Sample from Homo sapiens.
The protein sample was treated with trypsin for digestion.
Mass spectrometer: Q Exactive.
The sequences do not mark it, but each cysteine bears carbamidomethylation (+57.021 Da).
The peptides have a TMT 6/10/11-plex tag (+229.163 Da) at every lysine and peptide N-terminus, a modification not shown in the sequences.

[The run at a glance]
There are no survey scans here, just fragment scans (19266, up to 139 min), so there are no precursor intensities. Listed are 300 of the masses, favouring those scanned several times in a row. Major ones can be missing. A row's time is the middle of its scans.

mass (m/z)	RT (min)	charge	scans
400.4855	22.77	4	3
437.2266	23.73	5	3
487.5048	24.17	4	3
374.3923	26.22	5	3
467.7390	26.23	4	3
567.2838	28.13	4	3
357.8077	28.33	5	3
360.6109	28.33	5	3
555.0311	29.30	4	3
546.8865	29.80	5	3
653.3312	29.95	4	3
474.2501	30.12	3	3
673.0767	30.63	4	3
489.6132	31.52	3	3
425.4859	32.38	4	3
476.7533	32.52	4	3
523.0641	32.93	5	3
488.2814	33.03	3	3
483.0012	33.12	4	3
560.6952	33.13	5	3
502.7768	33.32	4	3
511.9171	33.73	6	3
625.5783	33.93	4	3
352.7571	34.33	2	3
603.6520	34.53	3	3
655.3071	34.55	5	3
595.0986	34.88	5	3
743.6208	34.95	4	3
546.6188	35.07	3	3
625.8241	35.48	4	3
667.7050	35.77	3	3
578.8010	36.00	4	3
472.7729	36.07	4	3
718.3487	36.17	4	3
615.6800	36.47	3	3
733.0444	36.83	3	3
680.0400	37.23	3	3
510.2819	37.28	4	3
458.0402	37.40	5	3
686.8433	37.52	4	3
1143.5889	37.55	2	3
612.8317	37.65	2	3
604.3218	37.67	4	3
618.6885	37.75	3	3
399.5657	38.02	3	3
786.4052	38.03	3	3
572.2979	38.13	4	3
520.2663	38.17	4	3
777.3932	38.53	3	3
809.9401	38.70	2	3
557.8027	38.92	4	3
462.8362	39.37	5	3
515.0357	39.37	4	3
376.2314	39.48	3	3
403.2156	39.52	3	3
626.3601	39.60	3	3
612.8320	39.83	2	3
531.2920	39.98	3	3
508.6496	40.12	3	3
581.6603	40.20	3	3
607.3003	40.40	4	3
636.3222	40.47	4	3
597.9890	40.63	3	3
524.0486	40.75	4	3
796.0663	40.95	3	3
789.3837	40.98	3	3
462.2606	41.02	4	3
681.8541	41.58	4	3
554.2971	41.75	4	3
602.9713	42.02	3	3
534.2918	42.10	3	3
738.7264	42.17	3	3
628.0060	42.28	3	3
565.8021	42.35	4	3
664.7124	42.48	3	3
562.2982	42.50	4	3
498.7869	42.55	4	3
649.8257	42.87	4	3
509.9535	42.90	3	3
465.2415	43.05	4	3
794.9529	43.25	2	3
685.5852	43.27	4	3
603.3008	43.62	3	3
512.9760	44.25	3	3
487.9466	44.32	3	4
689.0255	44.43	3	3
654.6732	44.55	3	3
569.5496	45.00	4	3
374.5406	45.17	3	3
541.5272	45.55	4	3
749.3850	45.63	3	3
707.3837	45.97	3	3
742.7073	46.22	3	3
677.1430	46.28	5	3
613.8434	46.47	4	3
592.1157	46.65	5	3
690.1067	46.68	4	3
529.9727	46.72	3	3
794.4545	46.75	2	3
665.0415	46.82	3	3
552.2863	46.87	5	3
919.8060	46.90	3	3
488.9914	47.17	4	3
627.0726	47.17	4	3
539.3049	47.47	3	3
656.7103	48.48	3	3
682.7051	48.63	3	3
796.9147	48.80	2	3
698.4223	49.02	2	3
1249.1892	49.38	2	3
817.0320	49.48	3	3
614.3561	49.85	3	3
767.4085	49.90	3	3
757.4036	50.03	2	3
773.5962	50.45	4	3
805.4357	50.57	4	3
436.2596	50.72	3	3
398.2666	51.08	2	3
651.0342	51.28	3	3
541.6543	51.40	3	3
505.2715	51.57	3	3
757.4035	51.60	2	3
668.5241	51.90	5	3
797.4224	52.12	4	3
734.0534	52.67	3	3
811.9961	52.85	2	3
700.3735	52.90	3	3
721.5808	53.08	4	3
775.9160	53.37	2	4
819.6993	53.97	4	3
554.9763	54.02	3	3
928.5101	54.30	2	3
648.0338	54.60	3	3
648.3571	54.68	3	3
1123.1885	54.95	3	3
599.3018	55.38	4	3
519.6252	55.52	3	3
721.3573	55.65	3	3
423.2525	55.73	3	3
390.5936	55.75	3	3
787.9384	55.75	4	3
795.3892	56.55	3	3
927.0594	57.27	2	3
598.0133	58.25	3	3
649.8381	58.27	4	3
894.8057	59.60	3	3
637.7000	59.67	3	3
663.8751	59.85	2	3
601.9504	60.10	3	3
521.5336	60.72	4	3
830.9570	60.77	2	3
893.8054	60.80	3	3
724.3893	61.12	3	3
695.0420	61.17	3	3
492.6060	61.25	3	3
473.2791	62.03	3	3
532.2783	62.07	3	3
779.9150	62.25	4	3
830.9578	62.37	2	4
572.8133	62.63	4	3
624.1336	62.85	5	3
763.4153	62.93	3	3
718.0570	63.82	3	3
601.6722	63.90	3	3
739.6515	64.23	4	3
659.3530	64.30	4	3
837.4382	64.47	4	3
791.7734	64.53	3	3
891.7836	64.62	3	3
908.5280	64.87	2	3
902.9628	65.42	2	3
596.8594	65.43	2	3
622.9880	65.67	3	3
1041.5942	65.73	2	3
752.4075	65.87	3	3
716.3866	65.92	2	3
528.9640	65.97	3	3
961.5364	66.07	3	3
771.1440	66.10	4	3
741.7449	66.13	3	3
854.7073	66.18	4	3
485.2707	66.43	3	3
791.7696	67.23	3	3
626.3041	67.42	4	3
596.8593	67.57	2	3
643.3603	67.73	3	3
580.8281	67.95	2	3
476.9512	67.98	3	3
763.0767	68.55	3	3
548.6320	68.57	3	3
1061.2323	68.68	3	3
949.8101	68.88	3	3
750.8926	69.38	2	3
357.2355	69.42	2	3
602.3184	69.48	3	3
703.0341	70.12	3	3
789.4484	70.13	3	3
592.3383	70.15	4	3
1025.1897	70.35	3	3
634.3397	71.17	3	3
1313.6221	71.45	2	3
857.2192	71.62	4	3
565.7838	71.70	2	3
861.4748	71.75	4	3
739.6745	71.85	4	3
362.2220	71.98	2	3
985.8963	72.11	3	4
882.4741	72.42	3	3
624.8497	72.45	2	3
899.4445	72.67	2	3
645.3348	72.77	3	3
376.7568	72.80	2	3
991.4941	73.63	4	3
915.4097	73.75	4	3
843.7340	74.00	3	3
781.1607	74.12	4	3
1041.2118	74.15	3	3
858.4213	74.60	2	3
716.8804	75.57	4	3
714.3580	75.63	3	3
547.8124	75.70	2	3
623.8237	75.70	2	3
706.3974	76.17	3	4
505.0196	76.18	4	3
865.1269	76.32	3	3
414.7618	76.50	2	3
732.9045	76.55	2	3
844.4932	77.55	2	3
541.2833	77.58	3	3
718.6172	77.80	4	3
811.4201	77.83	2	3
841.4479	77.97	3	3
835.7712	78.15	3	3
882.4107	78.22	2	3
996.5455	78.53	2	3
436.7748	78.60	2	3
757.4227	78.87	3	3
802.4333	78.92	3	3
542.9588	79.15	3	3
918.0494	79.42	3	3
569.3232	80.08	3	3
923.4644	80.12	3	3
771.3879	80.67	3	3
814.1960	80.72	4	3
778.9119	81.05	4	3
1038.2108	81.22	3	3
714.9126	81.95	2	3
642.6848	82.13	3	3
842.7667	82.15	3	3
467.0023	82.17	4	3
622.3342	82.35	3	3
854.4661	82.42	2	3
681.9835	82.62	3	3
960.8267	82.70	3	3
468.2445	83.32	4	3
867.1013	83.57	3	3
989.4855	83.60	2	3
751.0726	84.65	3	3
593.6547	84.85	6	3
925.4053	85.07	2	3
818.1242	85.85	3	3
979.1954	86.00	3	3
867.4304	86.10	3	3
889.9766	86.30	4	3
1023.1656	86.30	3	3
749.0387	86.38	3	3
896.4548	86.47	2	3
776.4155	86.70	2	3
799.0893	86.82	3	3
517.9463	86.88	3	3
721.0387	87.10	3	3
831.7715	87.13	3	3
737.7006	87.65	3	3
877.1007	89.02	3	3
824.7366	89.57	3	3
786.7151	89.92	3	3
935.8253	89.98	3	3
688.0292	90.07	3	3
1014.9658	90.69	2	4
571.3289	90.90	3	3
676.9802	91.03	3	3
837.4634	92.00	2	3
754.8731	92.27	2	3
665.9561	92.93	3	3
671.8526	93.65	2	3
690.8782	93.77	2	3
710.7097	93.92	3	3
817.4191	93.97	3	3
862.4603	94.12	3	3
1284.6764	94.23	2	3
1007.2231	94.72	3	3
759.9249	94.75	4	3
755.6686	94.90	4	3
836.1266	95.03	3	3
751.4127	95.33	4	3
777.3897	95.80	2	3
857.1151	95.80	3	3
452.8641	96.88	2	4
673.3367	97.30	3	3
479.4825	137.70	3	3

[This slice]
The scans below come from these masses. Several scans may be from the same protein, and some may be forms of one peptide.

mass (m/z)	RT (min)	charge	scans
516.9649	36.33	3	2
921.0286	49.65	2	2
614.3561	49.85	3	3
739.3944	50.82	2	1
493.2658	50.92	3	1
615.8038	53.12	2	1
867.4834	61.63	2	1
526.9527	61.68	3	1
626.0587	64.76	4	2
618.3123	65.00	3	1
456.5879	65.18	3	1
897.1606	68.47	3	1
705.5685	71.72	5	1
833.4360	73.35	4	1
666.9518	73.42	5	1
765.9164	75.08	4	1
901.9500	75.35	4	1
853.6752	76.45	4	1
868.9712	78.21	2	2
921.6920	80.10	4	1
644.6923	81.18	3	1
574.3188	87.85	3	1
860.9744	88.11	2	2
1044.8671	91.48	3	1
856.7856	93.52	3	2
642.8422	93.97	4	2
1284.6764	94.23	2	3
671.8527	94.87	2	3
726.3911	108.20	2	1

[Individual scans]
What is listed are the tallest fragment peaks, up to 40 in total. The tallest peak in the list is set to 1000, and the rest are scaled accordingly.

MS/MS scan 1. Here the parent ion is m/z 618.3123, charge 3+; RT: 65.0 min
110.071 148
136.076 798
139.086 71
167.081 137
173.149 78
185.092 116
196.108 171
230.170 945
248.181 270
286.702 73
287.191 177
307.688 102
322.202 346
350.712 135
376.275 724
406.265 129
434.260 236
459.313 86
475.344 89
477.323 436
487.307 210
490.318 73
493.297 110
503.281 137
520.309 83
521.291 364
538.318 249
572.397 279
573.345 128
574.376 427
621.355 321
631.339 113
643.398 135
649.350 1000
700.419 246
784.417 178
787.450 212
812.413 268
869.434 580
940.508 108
Peak annotations: 136.076 = immonium Y; 230.170 = cleaved tag; 287.191 = b1; 322.202 = y4-H3PO4 2+; 350.712 = y5-H3PO4 2+; 376.275 = y1; 406.265 = a2; 434.260 = b2; 459.313 = y2-H2O; 477.323 = y2; 493.297 = a3; 503.281 = b3-H2O; 521.291 = b3; 574.376 = y3; 621.355 = a4; 631.339 = b4-H2O; 643.398 = y4-H3PO4; 649.350 = b4; 700.419 = y5-H3PO4; 784.417 = a5; 787.450 = y6-H3PO4; 812.413 = b5; 869.434 = b6
First choice: GFSQYGVSGS[Phospho]PTK
Chance of being right: 99%
Could also be: none
Source protein: GATOR2 complex protein MIOS (MIOS, Q9NXC5)

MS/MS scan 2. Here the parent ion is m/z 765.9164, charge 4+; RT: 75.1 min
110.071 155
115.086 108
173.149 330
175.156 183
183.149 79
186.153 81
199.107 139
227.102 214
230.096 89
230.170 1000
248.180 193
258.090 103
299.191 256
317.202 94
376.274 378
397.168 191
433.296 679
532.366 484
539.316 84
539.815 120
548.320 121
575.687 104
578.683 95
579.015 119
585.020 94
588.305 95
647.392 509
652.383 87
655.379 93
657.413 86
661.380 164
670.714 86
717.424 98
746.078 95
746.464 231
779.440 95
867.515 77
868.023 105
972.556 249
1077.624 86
Peak annotations: 199.107 = EP-CO internal; 227.102 = EP internal; 230.096 = PC-CO internal; 230.170 = cleaved tag; 258.090 = PC internal; 376.274 = y1; 397.168 = b1; 433.296 = y2; 532.366 = y3; 539.316 = b8-H3PO4 2+; 588.305 = b8 2+; 647.392 = y4; 657.413 = GKLE internal; 746.464 = y5; 867.515 = b12-H3PO4 2+; 868.023 = b12-H3PO4 2+ isotope; 972.556 = y7; 1077.624 = b8-H3PO4
First choice: S[Phospho]PSRPILDGKLEPCPEVDVGK
Chance of being right: 85%
Could also be: none
Source protein: Oligophrenin-1 (OPHN1, O60890)

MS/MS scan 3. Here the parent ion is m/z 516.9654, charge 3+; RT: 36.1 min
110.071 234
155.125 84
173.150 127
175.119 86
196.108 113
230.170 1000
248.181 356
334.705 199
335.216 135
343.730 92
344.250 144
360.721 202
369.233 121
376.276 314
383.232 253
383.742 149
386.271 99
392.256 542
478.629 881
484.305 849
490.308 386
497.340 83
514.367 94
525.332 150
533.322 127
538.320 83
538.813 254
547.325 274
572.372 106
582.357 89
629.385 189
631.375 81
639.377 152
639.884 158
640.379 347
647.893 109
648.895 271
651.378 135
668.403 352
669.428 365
Peak annotations: 230.170 = cleaved tag; 334.705 = b5-H3PO4 2+; 335.216 = y4-NH3 2+; 343.730 = y4 2+; 376.276 = y1; 383.232 = b6-H3PO4 2+; 383.742 = y5-NH3 2+; 386.271 = b1; 392.256 = y5 2+; 484.305 = precursor-H3PO4 3+; 514.367 = a3; 525.332 = b3-NH3; 533.322 = y9-H3PO4 2+; 538.320 = b9-H3PO4 2+; 572.372 = y3-NH3; 582.357 = b4-NH3; 668.403 = b5-H3PO4; 669.428 = y4-NH3
First choice: RGVGS[Phospho]PPGRK
Chance of being right: 90%
Could also be: none
Source protein: Histone-lysine N-methyltransferase NSD2 (NSD2, O96028)

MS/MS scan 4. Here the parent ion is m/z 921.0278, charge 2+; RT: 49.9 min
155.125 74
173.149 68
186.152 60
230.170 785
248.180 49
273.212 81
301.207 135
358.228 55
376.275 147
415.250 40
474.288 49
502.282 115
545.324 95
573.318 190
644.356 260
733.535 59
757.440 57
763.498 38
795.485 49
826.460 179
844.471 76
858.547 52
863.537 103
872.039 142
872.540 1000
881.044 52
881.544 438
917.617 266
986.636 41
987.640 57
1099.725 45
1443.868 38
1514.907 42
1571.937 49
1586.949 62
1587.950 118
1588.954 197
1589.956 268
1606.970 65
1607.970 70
Peak annotations: 230.170 = cleaved tag; 273.212 = a1; 301.207 = b1; 358.228 = b2; 376.275 = y1; 415.250 = b3; 474.288 = a4; 502.282 = b4; 545.324 = a5; 573.318 = b5; 644.356 = b6; 733.535 = y2; 757.440 = b7; 826.460 = b8-H3PO4; 872.039 = precursor-H3PO4 2+; 917.617 = y4; 986.636 = y5-H3PO4; 1099.725 = y6-H3PO4
First choice: AGGSAALS[Phospho]PSKK
Chance of being right: 95%
Could also be: AGGSAALSPS[Phospho]KK 5%
The peaks do not settle the modification site.
Source protein: Histone H1.10 (H1-10, Q92522)

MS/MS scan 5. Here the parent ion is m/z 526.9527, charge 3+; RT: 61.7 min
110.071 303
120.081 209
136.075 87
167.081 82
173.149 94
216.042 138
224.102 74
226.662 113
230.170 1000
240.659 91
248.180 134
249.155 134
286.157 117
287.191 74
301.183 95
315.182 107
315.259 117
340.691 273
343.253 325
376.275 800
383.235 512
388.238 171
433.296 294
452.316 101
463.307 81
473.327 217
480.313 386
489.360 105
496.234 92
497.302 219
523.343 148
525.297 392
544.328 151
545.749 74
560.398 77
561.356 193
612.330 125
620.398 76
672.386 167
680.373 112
Peak annotations: 120.081 = immonium F; 136.075 = immonium Y; 216.042 = immonium Y(ph); 230.170 = cleaved tag; 287.191 = b1; 315.182 = b4 2+; 376.275 = y1; 489.360 = y2; 545.749 = b7 2+; 560.398 = y3; 612.330 = b4-NH3
First choice: GRGEY[Phospho]FAIK
Chance of being right: 99%
Could also be: none
Source protein: Protein kinase C delta type (PRKCD, Q05655)

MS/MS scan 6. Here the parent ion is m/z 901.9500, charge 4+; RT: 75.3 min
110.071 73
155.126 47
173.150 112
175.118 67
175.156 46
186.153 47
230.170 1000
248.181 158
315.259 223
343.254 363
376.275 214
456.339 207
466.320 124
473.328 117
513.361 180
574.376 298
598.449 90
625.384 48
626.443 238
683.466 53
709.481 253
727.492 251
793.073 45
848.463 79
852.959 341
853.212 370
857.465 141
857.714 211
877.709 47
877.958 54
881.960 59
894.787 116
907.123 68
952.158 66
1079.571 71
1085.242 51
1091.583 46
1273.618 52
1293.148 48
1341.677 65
Peak annotations: 230.170 = cleaved tag; 315.259 = a1; 343.254 = b1; 376.275 = y1; 456.339 = b2; 466.320 = y4 2+; 513.361 = b3; 574.376 = y3; 598.449 = a4; 626.443 = b4; 709.481 = b5-H2O; 727.492 = b5
First choice: LLGLTPPEGGAGDRS[Phospho]EEEAS[Phospho]STEKPTK isolated at M+1
Chance of being right: 20%
Could also be: LLGLTPPEGGAGDRS[Phospho]EEEASS[Phospho]TEKPTK isolated at M+1 20%; LLGLTPPEGGAGDRSEEEAS[Phospho]S[Phospho]TEKPTK isolated at M+1 15%; LLGLTPPEGGAGDRS[Phospho]EEEASST[Phospho]EKPTK isolated at M+1 10%
The peaks do not settle the modification site.
Source protein: Nucleolar protein 12 (NOL12, Q9UGY1), if the peptide is right

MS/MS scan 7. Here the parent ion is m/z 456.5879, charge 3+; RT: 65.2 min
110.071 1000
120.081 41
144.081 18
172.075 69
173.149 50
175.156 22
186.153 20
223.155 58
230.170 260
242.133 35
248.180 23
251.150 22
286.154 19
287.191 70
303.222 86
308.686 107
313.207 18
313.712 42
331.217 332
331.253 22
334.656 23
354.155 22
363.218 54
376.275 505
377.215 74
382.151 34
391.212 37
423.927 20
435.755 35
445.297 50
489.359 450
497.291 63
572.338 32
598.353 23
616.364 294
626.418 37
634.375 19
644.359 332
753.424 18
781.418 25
Peak annotations: 110.071 = immonium H; 120.081 = immonium F; 223.155 = HI-CO internal; 230.170 = cleaved tag; 251.150 = HI internal; 303.222 = a1; 313.712 = y3 2+; 331.217 = b1; 376.275 = y1; 391.212 = b5-H3PO4 2+; 423.927 = precursor-H3PO4 3+; 489.359 = y2; 497.291 = b3-H3PO4; 626.418 = y3; 644.359 = b4-H3PO4; 781.418 = b5-H3PO4
First choice: TPS[Phospho]FHIK
Chance of being right: 95%
Could also be: none
Source protein: Oligophrenin-1 (OPHN1, O60890)

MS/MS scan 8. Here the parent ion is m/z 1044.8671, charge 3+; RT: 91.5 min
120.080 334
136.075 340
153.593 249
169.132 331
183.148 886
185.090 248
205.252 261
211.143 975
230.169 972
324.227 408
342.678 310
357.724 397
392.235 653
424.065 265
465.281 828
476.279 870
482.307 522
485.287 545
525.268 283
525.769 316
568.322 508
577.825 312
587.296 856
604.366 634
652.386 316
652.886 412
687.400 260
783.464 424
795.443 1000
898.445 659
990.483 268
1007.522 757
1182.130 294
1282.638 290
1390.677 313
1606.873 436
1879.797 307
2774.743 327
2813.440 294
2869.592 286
Peak annotations: 120.080 = immonium F; 230.169 = cleaved tag; 324.227 = PLL internal; 357.724 = b4 2+; 392.235 = b5-H3PO4 2+; 465.281 = y4-NH3; 482.307 = y4; 525.268 = b7-H3PO4 2+; 525.769 = b7-H3PO4 2+ isotope; 783.464 = b5-H3PO4; 795.443 = y7; 1007.522 = y9; 1282.638 = y11
First choice: VTQRS[Phospho]VS[Phospho]PSPVPLLFQPDQNAPPIR
Chance of being right: 70%
Could also be: VTQRS[Phospho]VSPS[Phospho]PVPLLFQPDQNAPPIR 15%
The peaks do not settle the modification site.
Source protein: Isoform 2 of Kinesin-like protein KIF23 (KIF23, Q02241-2) (or a close relative)

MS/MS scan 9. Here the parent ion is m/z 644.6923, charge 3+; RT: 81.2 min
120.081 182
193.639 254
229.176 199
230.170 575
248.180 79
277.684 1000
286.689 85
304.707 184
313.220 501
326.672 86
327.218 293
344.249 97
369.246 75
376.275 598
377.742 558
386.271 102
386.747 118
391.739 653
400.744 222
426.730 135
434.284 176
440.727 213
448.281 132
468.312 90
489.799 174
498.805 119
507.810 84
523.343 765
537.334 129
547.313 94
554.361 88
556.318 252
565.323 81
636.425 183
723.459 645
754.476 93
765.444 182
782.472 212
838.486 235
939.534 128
Peak annotations: 120.081 = immonium F; 193.639 = b1 2+; 230.170 = cleaved tag; 277.684 = b3-H3PO4 2+; 326.672 = b3 2+; 327.218 = b4-H3PO4 2+; 376.275 = y1; 386.271 = b1; 391.739 = b5-H3PO4 2+; 440.727 = b5 2+; 448.281 = b6-H3PO4 2+; 468.312 = b2-NH3; 498.805 = b7-H3PO4 2+; 523.343 = y2; 554.361 = b3-H3PO4; 636.425 = y3; 723.459 = y4; 782.472 = b5-H3PO4
First choice: RVS[Phospho]VELTNSLFK isolated at M+1
Chance of being right: 90%
Could also be: none
Source protein: Junction plakoglobin (JUP, P14923)

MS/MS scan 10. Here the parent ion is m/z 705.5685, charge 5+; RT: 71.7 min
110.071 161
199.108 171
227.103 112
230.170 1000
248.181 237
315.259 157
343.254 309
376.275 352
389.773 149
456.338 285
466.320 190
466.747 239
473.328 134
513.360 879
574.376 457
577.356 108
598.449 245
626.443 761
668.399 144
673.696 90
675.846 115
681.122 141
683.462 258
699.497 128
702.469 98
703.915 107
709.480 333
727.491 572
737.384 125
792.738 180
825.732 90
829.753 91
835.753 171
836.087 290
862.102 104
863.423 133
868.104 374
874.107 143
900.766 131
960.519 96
Peak annotations: 199.108 = TP internal; 227.103 = PE internal; 230.170 = cleaved tag; 315.259 = a1; 343.254 = b1; 376.275 = y1; 456.338 = b2; 466.320 = y4 2+; 513.360 = b3; 574.376 = y3; 598.449 = a4; 626.443 = b4; 668.399 = y8 2+; 699.497 = a5; 703.915 = y9 2+; 709.480 = b5-H2O; 727.491 = b5; 900.766 = y21 3+
First choice: LLGLTPPEGGAGDRS[Phospho]EEEASSTEKPTK
Chance of being right: 80%
Could also be: LLGLT[Phospho]PPEGGAGDRSEEEASSTEKPTK 5%
The peaks do not settle the modification site.
Source protein: Nucleolar protein 12 (NOL12, Q9UGY1)

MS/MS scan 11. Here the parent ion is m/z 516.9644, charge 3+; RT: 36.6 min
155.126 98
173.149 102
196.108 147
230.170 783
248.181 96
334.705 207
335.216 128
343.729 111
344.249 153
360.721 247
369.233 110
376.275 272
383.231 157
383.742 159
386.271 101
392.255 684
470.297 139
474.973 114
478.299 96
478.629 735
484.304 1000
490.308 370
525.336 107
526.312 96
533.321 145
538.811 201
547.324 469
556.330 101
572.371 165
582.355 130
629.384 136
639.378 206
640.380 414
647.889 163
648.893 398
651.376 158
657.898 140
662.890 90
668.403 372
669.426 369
The same precursor as scan 3. Recurring here: that scan's b1, y1, y4 2+ and y5 2+.
Peak annotations: 230.170 = cleaved tag; 334.705 = b5-H3PO4 2+; 335.216 = y4-NH3 2+; 343.729 = y4 2+; 376.275 = y1; 383.231 = b6-H3PO4 2+; 383.742 = y5-NH3 2+; 386.271 = b1; 392.255 = y5 2+; 484.304 = precursor-H3PO4 3+; 525.336 = b3-NH3; 533.321 = y9-H3PO4 2+; 572.371 = y3-NH3; 582.355 = b4-NH3; 668.403 = b5-H3PO4; 669.426 = y4-NH3
First choice: RGVGS[Phospho]PPGRK
Chance of being right: 90%
Could also be: none
Source protein: Histone-lysine N-methyltransferase NSD2 (NSD2, O96028)

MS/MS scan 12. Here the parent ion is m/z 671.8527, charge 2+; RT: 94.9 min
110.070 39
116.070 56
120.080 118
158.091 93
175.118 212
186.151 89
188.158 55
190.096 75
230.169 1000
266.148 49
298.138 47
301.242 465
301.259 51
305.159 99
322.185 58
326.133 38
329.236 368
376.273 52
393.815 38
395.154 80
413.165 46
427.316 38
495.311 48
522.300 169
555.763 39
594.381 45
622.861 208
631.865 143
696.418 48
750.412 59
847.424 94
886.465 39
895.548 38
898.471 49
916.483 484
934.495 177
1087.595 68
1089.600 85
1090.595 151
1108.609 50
Peak annotations: 120.080 = immonium F; 158.091 = y1-NH3; 175.118 = y1; 230.169 = cleaved tag; 301.242 = a1; 305.159 = y2-NH3; 322.185 = y2; 329.236 = b1; 495.311 = b3-H3PO4; 522.300 = y4; 594.381 = b4-H3PO4; 622.861 = precursor-H3PO4 2+; 750.412 = y6; 916.483 = y8-H3PO4
First choice: VPS[Phospho]VESLFR
Chance of being right: 99%
Could also be: none
Source protein: Golgin subfamily A member 4 (GOLGA4, Q13439)

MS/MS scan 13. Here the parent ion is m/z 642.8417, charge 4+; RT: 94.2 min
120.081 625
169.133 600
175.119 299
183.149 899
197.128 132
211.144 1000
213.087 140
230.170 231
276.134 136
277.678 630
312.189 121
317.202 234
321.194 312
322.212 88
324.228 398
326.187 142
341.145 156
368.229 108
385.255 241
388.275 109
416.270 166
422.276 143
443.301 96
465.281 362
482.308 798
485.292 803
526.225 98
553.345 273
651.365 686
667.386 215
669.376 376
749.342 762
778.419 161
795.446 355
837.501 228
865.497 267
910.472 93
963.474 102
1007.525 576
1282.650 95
Peak annotations: 120.081 = immonium F; 169.133 = PV-CO internal; 175.119 = y1; 183.149 = PL-CO internal; 197.128 = PV internal; 211.144 = PL internal; 213.087 = PD internal; 230.170 = cleaved tag; 276.134 = FQ internal; 317.202 = b1; 324.228 = PLL internal; 341.145 = QPD internal; 368.229 = y3-NH3; 385.255 = y3; 388.275 = a2; 416.270 = b2; 465.281 = y4-NH3; 482.308 = y4; 485.292 = b3-H3PO4; 526.225 = PDQNA internal; 553.345 = y5; 667.386 = y6; 669.376 = b5-H3PO4; 749.342 = b5-H2O; 778.419 = y7-NH3; 795.446 = y7; 865.497 = b7-H3PO4; 910.472 = y8; 963.474 = b7; 1007.525 = y9; 1282.650 = y11
First choice: SVS[Phospho]PSPVPLLFQPDQNAPPIR
Chance of being right: 98%
Could also be: none
Source protein: Isoform 2 of Kinesin-like protein KIF23 (KIF23, Q02241-2) (or a close relative)

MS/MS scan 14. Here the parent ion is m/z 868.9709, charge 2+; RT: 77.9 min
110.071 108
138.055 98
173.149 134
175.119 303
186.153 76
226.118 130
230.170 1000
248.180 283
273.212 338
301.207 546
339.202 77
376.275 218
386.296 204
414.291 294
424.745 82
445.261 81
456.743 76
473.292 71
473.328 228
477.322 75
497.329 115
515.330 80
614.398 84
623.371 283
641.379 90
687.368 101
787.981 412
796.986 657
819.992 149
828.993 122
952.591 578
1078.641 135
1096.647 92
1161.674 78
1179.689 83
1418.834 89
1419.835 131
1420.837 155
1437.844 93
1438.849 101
Peak annotations: 175.119 = y1; 230.170 = cleaved tag; 273.212 = a1; 301.207 = b1; 339.202 = PQL internal; 386.296 = a2; 414.291 = b2; 497.329 = b3-CH4SO; 515.330 = y5; 614.398 = y6; 687.368 = b5-H3PO4; 952.591 = y9; 1078.641 = y11-H3PO4
First choice: ALM[Oxidation]GS[Phospho]PQLVAAVVR
Chance of being right: 99%
Could also be: none
Source protein: Junction plakoglobin (JUP, P14923)

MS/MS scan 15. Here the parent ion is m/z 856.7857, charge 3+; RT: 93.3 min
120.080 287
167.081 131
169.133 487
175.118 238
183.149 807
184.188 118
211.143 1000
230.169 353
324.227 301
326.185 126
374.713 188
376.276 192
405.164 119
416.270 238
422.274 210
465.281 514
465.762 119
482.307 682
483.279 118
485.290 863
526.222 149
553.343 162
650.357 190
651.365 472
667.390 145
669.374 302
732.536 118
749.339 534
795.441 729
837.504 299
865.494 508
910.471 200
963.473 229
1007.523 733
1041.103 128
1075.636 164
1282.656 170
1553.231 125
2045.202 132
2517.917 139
The same neutral mass as scan 13, at another charge. The peaks in common include scan 13's y1, y4, y5, y6, y7, y8, y9 and y11.
Peak annotations: 120.080 = immonium F; 175.118 = y1; 183.149 = PL-CO internal; 211.143 = PL internal; 230.169 = cleaved tag; 324.227 = PLL internal; 416.270 = b2; 465.281 = y4-NH3; 482.307 = y4; 485.290 = b3-H3PO4; 526.222 = PDQNA internal; 553.343 = y5; 650.357 = y6-NH3; 667.390 = y6; 669.374 = b5-H3PO4; 749.339 = b5-H2O; 795.441 = y7; 865.494 = b7-H3PO4; 910.471 = y8; 963.473 = b7; 1007.523 = y9; 1075.636 = b9-H3PO4; 1282.656 = y11
First choice: SVS[Phospho]PSPVPLLFQPDQNAPPIR
Chance of being right: 98%
Could also be: none
Source protein: Isoform 2 of Kinesin-like protein KIF23 (KIF23, Q02241-2) (or a close relative)

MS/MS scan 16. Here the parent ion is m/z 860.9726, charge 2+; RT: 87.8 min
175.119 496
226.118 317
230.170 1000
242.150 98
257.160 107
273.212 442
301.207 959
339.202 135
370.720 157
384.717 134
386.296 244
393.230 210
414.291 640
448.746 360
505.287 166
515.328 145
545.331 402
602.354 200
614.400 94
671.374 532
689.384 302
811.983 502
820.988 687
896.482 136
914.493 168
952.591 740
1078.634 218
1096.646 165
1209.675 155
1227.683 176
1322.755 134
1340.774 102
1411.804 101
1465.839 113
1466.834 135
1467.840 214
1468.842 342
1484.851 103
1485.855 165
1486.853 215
Relative to scan 14, the neutral mass is about 16.00 Da lighter. Shared peaks include scan 14's b1, b2, y1, y5, y6 and y9.
Peak annotations: 175.119 = y1; 226.118 = PQ internal; 230.170 = cleaved tag; 242.150 = QL internal; 257.160 = y2-NH3; 273.212 = a1; 301.207 = b1; 339.202 = PQL internal; 386.296 = a2; 414.291 = b2; 515.328 = y5; 545.331 = b3; 602.354 = b4; 614.400 = y6; 671.374 = b5-H3PO4; 811.983 = precursor-H3PO4 2+; 896.482 = b7-H3PO4; 952.591 = y9; 1078.634 = y11-H3PO4; 1209.675 = y12-H3PO4; 1322.755 = y13-H3PO4
First choice: ALMGS[Phospho]PQLVAAVVR
Chance of being right: 99%
Could also be: none
Source protein: Junction plakoglobin (JUP, P14923)

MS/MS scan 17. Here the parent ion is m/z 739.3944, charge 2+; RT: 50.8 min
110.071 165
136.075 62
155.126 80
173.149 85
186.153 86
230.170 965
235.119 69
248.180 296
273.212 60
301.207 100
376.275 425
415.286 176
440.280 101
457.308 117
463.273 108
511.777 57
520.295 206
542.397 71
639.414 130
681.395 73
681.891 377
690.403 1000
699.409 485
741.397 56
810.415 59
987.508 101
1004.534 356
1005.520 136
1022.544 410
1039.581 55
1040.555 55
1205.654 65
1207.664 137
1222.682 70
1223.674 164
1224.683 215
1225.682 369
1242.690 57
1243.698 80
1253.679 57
Peak annotations: 136.075 = immonium Y; 230.170 = cleaved tag; 273.212 = a1; 301.207 = b1; 376.275 = y1; 440.280 = b2-NH3; 457.308 = b2; 542.397 = a3; 639.414 = b4-H3PO4; 690.403 = precursor-H3PO4 2+; 741.397 = y4; 810.415 = y5-H3PO4; 1004.534 = b7-H3PO4
First choice: ARLS[Phospho]YSDK
Chance of being right: 95%
Could also be: none
Source protein: Protein kinase C delta type (PRKCD, Q05655)

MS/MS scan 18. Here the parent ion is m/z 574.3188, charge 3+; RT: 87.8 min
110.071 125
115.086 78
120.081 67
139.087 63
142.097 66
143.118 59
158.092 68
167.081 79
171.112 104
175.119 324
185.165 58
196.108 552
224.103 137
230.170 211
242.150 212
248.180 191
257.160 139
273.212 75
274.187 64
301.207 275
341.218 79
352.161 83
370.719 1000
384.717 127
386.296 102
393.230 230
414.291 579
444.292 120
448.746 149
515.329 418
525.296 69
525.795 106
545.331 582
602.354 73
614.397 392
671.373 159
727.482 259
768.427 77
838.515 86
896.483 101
Same neutral mass as scan 16, at another charge and at about the same time. Shared peaks include scan 16's b1, b2, b3, b4, y1, y5 and y6.
Peak annotations: 143.118 = VA-CO internal; 158.092 = y1-NH3; 171.112 = VA internal; 175.119 = y1; 230.170 = cleaved tag; 242.150 = QL internal; 257.160 = y2-NH3; 273.212 = a1; 274.187 = y2; 301.207 = b1; 341.218 = QLV internal; 386.296 = a2; 414.291 = b2; 444.292 = y4; 515.329 = y5; 545.331 = b3; 602.354 = b4; 614.397 = y6; 671.373 = b5-H3PO4; 727.482 = y7; 768.427 = b6-H3PO4; 838.515 = y8-NH3; 896.483 = b7-H3PO4
First choice: ALMGS[Phospho]PQLVAAVVR
Chance of being right: 99%
Could also be: none
Source protein: Junction plakoglobin (JUP, P14923)

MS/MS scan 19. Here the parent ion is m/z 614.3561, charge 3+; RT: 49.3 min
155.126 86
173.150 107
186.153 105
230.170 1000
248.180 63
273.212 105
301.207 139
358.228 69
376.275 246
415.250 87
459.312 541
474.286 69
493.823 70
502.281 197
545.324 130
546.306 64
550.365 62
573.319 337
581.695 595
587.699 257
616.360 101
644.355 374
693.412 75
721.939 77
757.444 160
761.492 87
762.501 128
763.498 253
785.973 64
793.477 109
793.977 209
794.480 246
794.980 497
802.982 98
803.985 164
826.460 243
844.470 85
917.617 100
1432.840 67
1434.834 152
Same neutral mass as scan 4, at another charge. Recurring here: that scan's b2, b3, b4, b5, b6, b7, y1 and y4.
Peak annotations: 230.170 = cleaved tag; 273.212 = a1; 301.207 = b1; 358.228 = b2; 376.275 = y1; 415.250 = b3; 459.312 = y4 2+; 474.286 = a4; 493.823 = y5-H3PO4 2+; 502.281 = b4; 545.324 = a5; 550.365 = y6-H3PO4 2+; 573.319 = b5; 581.695 = precursor-H3PO4 3+; 616.360 = a6; 644.355 = b6; 721.939 = y11-H3PO4 2+; 757.444 = b7; 826.460 = b8-H3PO4; 917.617 = y4
First choice: AGGSAALS[Phospho]PSKK
Chance of being right: 99%
Could also be: none
Source protein: Histone H1.10 (H1-10, Q92522)

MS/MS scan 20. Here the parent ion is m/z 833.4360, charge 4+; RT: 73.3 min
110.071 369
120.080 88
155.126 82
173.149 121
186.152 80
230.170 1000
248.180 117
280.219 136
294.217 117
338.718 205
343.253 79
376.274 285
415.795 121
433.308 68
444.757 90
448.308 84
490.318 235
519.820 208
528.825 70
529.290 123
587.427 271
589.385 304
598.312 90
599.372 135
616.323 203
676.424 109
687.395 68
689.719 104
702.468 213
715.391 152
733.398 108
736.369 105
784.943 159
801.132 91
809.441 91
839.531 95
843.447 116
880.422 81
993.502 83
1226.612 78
Peak annotations: 120.080 = immonium F; 230.170 = cleaved tag; 338.718 = y4 2+; 376.274 = y1; 529.290 = b4; 598.312 = b5-H2O; 616.323 = b5; 676.424 = y4; 687.395 = a6; 715.391 = b6; 843.447 = b7
First choice: GGGQSVQFTDIETLKQES[Phospho]PNGSRK
Chance of being right: 60%
Could also be: GGGQSVQFT[Phospho]DIETLKQESPNGSRK 15%; GGGQSVQFTDIET[Phospho]LKQESPNGSRK 15%
The peaks do not settle the modification site.
Source protein: Isoform 2 of Kinesin-like protein KIF23 (KIF23, Q02241-2) (or a close relative)

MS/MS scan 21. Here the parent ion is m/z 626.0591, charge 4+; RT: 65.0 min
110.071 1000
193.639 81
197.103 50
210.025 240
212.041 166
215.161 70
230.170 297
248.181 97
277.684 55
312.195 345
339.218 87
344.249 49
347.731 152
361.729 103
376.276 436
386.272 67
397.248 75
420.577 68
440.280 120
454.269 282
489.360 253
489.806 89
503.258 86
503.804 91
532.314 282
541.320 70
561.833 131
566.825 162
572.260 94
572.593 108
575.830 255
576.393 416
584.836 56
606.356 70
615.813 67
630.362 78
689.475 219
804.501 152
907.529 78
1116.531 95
Peak annotations: -
First choice: unassigned

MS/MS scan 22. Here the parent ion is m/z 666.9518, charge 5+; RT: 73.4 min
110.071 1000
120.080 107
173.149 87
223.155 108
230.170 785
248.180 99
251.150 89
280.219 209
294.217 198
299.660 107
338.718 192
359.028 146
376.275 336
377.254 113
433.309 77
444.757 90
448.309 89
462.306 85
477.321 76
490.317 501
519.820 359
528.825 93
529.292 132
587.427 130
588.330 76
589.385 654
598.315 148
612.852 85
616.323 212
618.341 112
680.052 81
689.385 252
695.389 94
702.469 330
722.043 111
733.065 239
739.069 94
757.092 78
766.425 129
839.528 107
Peak annotations: 120.080 = immonium F; 230.170 = cleaved tag; 338.718 = y4 2+; 376.275 = y1; 529.292 = b4; 588.330 = a5; 598.315 = b5-H2O; 616.323 = b5
First choice: GGGQSVQFTDIETLKQES[Phospho]PNGSRK
Chance of being right: 30%
Could also be: GGGQSVQFT[Phospho]DIETLKQESPNGSRK 10%; GGGQSVQFTDIETLKQESPNGS[Phospho]RK 5%; GGGQSVQFTDIET[Phospho]LKQESPNGSRK 5%
The peaks do not settle the modification site.
Source protein: Isoform 2 of Kinesin-like protein KIF23 (KIF23, Q02241-2) (or a close relative), if the peptide is right

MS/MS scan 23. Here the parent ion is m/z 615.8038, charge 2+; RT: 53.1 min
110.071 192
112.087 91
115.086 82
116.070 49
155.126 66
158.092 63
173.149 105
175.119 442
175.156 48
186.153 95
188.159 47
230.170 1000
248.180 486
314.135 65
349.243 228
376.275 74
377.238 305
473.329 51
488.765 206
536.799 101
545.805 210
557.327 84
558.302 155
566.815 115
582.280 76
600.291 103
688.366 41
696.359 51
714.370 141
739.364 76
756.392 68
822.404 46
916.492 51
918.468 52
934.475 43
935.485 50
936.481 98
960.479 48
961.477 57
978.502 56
Peak annotations: 112.087 = immonium R-NH3; 158.092 = y1-NH3; 175.119 = y1; 230.170 = cleaved tag; 349.243 = a1; 377.238 = b1; 557.327 = b3-H3PO4; 566.815 = precursor-H3PO4 2+; 688.366 = b4-H3PO4; 756.392 = y6-H3PO4
First choice: FPT[Phospho]MNRR
Chance of being right: 99%
Could also be: none
Source protein: Protein kinase C delta type (PRKCD, Q05655)

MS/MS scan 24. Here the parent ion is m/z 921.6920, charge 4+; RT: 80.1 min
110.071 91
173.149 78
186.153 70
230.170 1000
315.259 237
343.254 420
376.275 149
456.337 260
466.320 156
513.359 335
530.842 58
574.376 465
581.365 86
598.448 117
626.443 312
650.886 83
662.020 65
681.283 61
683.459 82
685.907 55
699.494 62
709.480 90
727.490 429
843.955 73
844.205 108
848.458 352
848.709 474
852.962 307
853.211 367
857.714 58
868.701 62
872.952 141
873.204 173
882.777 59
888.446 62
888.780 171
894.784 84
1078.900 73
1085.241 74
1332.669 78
Peak annotations: 230.170 = cleaved tag; 315.259 = a1; 343.254 = b1; 376.275 = y1; 456.337 = b2; 466.320 = y4 2+; 513.359 = b3; 530.842 = y5 2+; 574.376 = y3; 581.365 = y6 2+; 598.448 = a4; 626.443 = b4; 699.494 = a5; 709.480 = b5-H2O; 727.490 = b5
First choice: LLGLTPPEGGAGDRS[Phospho]EEEAS[Phospho]S[Phospho]TEKPTK
Chance of being right: 45%
Could also be: LLGLTPPEGGAGDRS[Phospho]EEEAS[Phospho]ST[Phospho]EKPTK 5%; LLGLTPPEGGAGDRS[Phospho]EEEASS[Phospho]T[Phospho]EKPTK 5%
The peaks do not settle the modification site.
Source protein: Nucleolar protein 12 (NOL12, Q9UGY1), if the peptide is right

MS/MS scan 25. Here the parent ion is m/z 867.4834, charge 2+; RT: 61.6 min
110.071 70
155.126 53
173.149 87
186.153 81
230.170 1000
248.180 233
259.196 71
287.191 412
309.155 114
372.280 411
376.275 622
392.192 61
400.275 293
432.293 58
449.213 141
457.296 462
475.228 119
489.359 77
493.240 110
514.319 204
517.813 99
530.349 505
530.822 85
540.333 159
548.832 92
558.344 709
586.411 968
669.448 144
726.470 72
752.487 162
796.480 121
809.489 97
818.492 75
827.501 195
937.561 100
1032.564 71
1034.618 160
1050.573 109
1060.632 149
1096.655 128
Peak annotations: 230.170 = cleaved tag; 259.196 = a1; 287.191 = b1; 309.155 = PPN internal; 372.280 = a2; 376.275 = y1; 400.275 = b2; 457.296 = b3; 489.359 = y2; 530.349 = a4; 540.333 = b4-H2O; 558.344 = b4; 586.411 = y3; 669.448 = y4-H3PO4; 818.492 = precursor-H3PO4 2+; 1050.573 = b9-H3PO4
First choice: GIGTPPNTT[Phospho]PIK
Chance of being right: 65%
Could also be: GIGT[Phospho]PPNTTPIK 30%
The peaks do not settle the modification site.
Source protein: Histone-lysine N-methyltransferase NSD2 (NSD2, O96028)

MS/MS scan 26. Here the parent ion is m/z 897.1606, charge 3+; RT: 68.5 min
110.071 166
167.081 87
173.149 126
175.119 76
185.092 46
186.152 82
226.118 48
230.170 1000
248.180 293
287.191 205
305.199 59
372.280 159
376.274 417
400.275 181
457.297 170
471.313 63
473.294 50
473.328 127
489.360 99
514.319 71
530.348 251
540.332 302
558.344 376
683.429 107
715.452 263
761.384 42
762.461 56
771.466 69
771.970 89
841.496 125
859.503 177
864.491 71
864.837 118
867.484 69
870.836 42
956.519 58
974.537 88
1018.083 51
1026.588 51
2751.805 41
Peak annotations: 167.081 = SP-H2O internal; 185.092 = SP internal; 230.170 = cleaved tag; 287.191 = b1; 372.280 = a2; 376.274 = y1; 400.275 = b2; 457.297 = b3; 473.294 = KN[Deamidated] internal; 489.360 = y2; 530.348 = a4; 540.332 = b4-H2O; 558.344 = b4; 683.429 = PIKN[Deamidated] internal; 715.452 = y4; 762.461 = y10-H2O 2+; 771.466 = y10 2+; 771.970 = y10 2+ isotope; 841.496 = y6-H2O; 859.503 = y6; 956.519 = y7-H2O; 974.537 = y7
First choice: GIGTPPNT[Phospho]TPIKN[Deamidated]GSPEIK
Chance of being right: 90%
Could also be: none
Source protein: Histone-lysine N-methyltransferase NSD2 (NSD2, O96028)

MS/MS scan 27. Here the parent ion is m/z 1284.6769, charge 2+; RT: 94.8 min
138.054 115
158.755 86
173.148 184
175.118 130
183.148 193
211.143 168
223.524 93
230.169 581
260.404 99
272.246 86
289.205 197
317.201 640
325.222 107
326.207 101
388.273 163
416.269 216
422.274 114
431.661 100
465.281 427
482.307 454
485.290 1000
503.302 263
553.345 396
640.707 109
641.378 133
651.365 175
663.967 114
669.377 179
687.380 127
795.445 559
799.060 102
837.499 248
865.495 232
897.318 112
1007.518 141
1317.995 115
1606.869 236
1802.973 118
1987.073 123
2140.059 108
The same neutral mass as scan 13, at another charge. A modification may sit on another residue here, which would move the fragments between the two sites. The peaks in common include that scan's b1, b2, y1, y4, y5, y7 and y9.
Peak annotations: 175.118 = y1; 183.148 = PL-CO internal; 211.143 = PL internal; 230.169 = cleaved tag; 289.205 = a1; 317.201 = b1; 388.273 = a2; 416.269 = b2; 465.281 = y4-NH3; 482.307 = y4; 485.290 = b3-H2O; 503.302 = b3; 553.345 = y5; 669.377 = b5-H3PO4; 795.445 = y7; 865.495 = b7-H3PO4; 1007.518 = y9
First choice: SVSPS[Phospho]PVPLLFQPDQNAPPIR
Chance of being right: 90%
Could also be: SVS[Phospho]PSPVPLLFQPDQNAPPIR 10%
The peaks do not settle the modification site.
Source protein: Isoform 2 of Kinesin-like protein KIF23 (KIF23, Q02241-2) (or a close relative)

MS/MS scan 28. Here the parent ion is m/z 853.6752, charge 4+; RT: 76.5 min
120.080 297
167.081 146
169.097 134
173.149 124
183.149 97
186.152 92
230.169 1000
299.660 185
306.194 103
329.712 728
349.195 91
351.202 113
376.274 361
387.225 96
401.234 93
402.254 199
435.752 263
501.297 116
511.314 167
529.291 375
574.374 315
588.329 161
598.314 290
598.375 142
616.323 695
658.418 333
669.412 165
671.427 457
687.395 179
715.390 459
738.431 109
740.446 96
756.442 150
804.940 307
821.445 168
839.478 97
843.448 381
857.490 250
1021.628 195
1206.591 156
Peak annotations: 120.080 = immonium F; 230.169 = cleaved tag; 329.712 = y4-H3PO4 2+; 376.274 = y1; 387.225 = y5-H3PO4 2+; 401.234 = b3; 435.752 = y6-H3PO4 2+; 501.297 = a4; 529.291 = b4; 588.329 = a5; 598.314 = b5-H2O; 616.323 = b5; 658.418 = y4-H3PO4; 687.395 = a6; 715.390 = b6; 843.448 = b7; 1206.591 = b10
First choice: GGGQSVQFTDIETLKQES[Phospho]PN[Deamidated]GS[Phospho]RK
Chance of being right: 90%
Could also be: none
Source protein: Isoform 2 of Kinesin-like protein KIF23 (KIF23, Q02241-2) (or a close relative)

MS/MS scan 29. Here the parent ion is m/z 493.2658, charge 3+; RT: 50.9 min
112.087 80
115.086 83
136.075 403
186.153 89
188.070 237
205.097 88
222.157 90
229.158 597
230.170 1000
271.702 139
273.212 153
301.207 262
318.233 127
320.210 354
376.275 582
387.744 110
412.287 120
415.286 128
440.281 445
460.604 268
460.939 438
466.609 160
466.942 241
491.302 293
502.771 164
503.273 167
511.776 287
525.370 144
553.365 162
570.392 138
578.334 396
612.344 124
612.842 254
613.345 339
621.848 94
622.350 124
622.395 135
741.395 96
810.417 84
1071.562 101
Same neutral mass as scan 17, in a different charge state and at about the same time. Recurring here: scan 17's b1, y1 and y4.
Peak annotations: 112.087 = immonium R-NH3; 136.075 = immonium Y; 229.158 = b2 2+; 230.170 = cleaved tag; 273.212 = a1; 301.207 = b1; 320.210 = b4-H3PO4 2+; 376.275 = y1; 440.281 = b2-NH3; 460.604 = precursor-H3PO4 3+; 460.939 = precursor-H3PO4 3+ isotope; 491.302 = y2; 502.771 = b7-H3PO4 2+; 503.273 = b7-H3PO4 2+ isotope; 553.365 = b3-NH3; 570.392 = b3; 578.334 = y3; 741.395 = y4; 810.417 = y5-H3PO4
First choice: ARLS[Phospho]YSDK
Chance of being right: 99%
Could also be: none
Source protein: Protein kinase C delta type (PRKCD, Q05655)

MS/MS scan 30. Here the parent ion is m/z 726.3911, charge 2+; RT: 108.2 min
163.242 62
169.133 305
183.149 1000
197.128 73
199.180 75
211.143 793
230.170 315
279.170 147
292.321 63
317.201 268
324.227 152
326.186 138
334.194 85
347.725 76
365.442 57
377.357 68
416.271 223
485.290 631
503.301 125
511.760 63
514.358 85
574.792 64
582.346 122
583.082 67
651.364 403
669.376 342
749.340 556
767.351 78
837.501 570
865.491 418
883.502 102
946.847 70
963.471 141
Compared with scan 13, the neutral mass is about 1116.57 Da lighter. Shared peaks include scan 13's b1, b2 and b7.
Peak annotations: 230.170 = cleaved tag; 279.170 = y2; 317.201 = b1; 324.227 = PLL internal; 416.271 = b2; 485.290 = b3-H3PO4; 582.346 = b4-H3PO4; 669.376 = b5-H3PO4; 749.340 = b5-H2O; 767.351 = b5; 865.491 = b7-H3PO4; 963.471 = b7
First choice: SVS[Phospho]PSPVPLLF
Chance of being right: 70%
Could also be: SVSPS[Phospho]PVPLLF 30%
The peaks do not settle the modification site.
Source protein: Isoform 2 of Kinesin-like protein KIF23 (KIF23, Q02241-2) (or a close relative)

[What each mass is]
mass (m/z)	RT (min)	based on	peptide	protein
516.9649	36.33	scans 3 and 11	RGVGS[Phospho]PPGRK	NSD2
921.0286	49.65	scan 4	AGGSAALS[Phospho]PSKK (site uncertain)	H1-10
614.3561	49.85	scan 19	AGGSAALS[Phospho]PSKK	H1-10
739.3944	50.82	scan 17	ARLS[Phospho]YSDK	PRKCD
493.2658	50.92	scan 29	ARLS[Phospho]YSDK	PRKCD
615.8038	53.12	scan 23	FPT[Phospho]MNRR	PRKCD
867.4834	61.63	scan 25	GIGTPPNTT[Phospho]PIK (site uncertain)	NSD2
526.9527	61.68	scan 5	GRGEY[Phospho]FAIK	PRKCD
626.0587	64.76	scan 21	unlabelled	-
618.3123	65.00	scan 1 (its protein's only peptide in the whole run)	GFSQYGVSGS[Phospho]PTK	MIOS (rests on one peptide)
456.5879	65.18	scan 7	TPS[Phospho]FHIK	OPHN1
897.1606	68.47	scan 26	GIGTPPNT[Phospho]TPIKN[Deamidated]GSPEIK	NSD2
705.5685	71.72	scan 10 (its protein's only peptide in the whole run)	LLGLTPPEGGAGDRS[Phospho]EEEASSTEKPTK (site uncertain)	NOL12 (rests on one peptide)
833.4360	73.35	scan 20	GGGQSVQFTDIETLKQES[Phospho]PNGSRK (site uncertain)	KIF23 (or a close relative)
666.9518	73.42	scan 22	GGGQSVQFTDIETLKQES[Phospho]PNGSRK (only a guess)	KIF23 (or a close relative), if the peptide is right
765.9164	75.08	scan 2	S[Phospho]PSRPILDGKLEPCPEVDVGK	OPHN1
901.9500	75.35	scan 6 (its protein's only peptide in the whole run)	LLGLTPPEGGAGDRS[Phospho]EEEAS[Phospho]STEKPTK isolated at M+1 (only a guess)	NOL12, if the peptide is right (rests on one peptide)
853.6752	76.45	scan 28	GGGQSVQFTDIETLKQES[Phospho]PN[Deamidated]GS[Phospho]RK	KIF23 (or a close relative)
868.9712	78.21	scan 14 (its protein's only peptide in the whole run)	ALM[Oxidation]GS[Phospho]PQLVAAVVR	JUP (rests on one peptide)
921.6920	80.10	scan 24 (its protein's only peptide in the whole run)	LLGLTPPEGGAGDRS[Phospho]EEEAS[Phospho]S[Phospho]TEKPTK (only a guess)	NOL12, if the peptide is right (rests on one peptide)
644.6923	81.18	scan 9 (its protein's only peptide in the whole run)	RVS[Phospho]VELTNSLFK isolated at M+1	JUP (rests on one peptide)
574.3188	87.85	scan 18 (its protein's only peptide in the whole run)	ALMGS[Phospho]PQLVAAVVR	JUP (rests on one peptide)
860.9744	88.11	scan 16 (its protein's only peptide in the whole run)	ALMGS[Phospho]PQLVAAVVR	JUP (rests on one peptide)
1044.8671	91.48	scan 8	VTQRS[Phospho]VS[Phospho]PSPVPLLFQPDQNAPPIR (site uncertain)	KIF23 (or a close relative)
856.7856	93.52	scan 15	SVS[Phospho]PSPVPLLFQPDQNAPPIR	KIF23 (or a close relative)
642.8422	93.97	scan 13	SVS[Phospho]PSPVPLLFQPDQNAPPIR	KIF23 (or a close relative)
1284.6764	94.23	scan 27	SVSPS[Phospho]PVPLLFQPDQNAPPIR (site uncertain)	KIF23 (or a close relative)
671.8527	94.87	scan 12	VPS[Phospho]VESLFR	GOLGA4
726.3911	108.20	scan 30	SVS[Phospho]PSPVPLLF (site uncertain)	KIF23 (or a close relative)

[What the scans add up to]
- Scans 2 and 7: 2 peptides of Oligophrenin-1 (OPHN1, O60890). These scans cover residues 652-672 and 701-707 of its 802 residues.
- Scans 3, 11, 25 and 26: 3 peptides of Histone-lysine N-methyltransferase NSD2 (NSD2, O96028). These scans cover residues 107-125 and 433-442 of its 1365 residues.
- Scans 5, 17, 23 and 29: 3 peptides of Protein kinase C delta type (PRKCD, Q05655). These scans cover residues 139-145, 370-378 and 642-649 of its 676 residues.
- Scans 8, 13, 15, 20, 27, 28 and 30: 4 peptides of Isoform 2 of Kinesin-like protein KIF23 (KIF23, Q02241-2). These scans cover residues 678-702 and 781-804 of its 856 residues. Each could also come from a close relative. Scan 22 may belong here too.
- Scans 9, 14, 16 and 18: 2 peptides of Junction plakoglobin (JUP, P14923). These scans cover residues 178-191 and 663-674 of its 745 residues.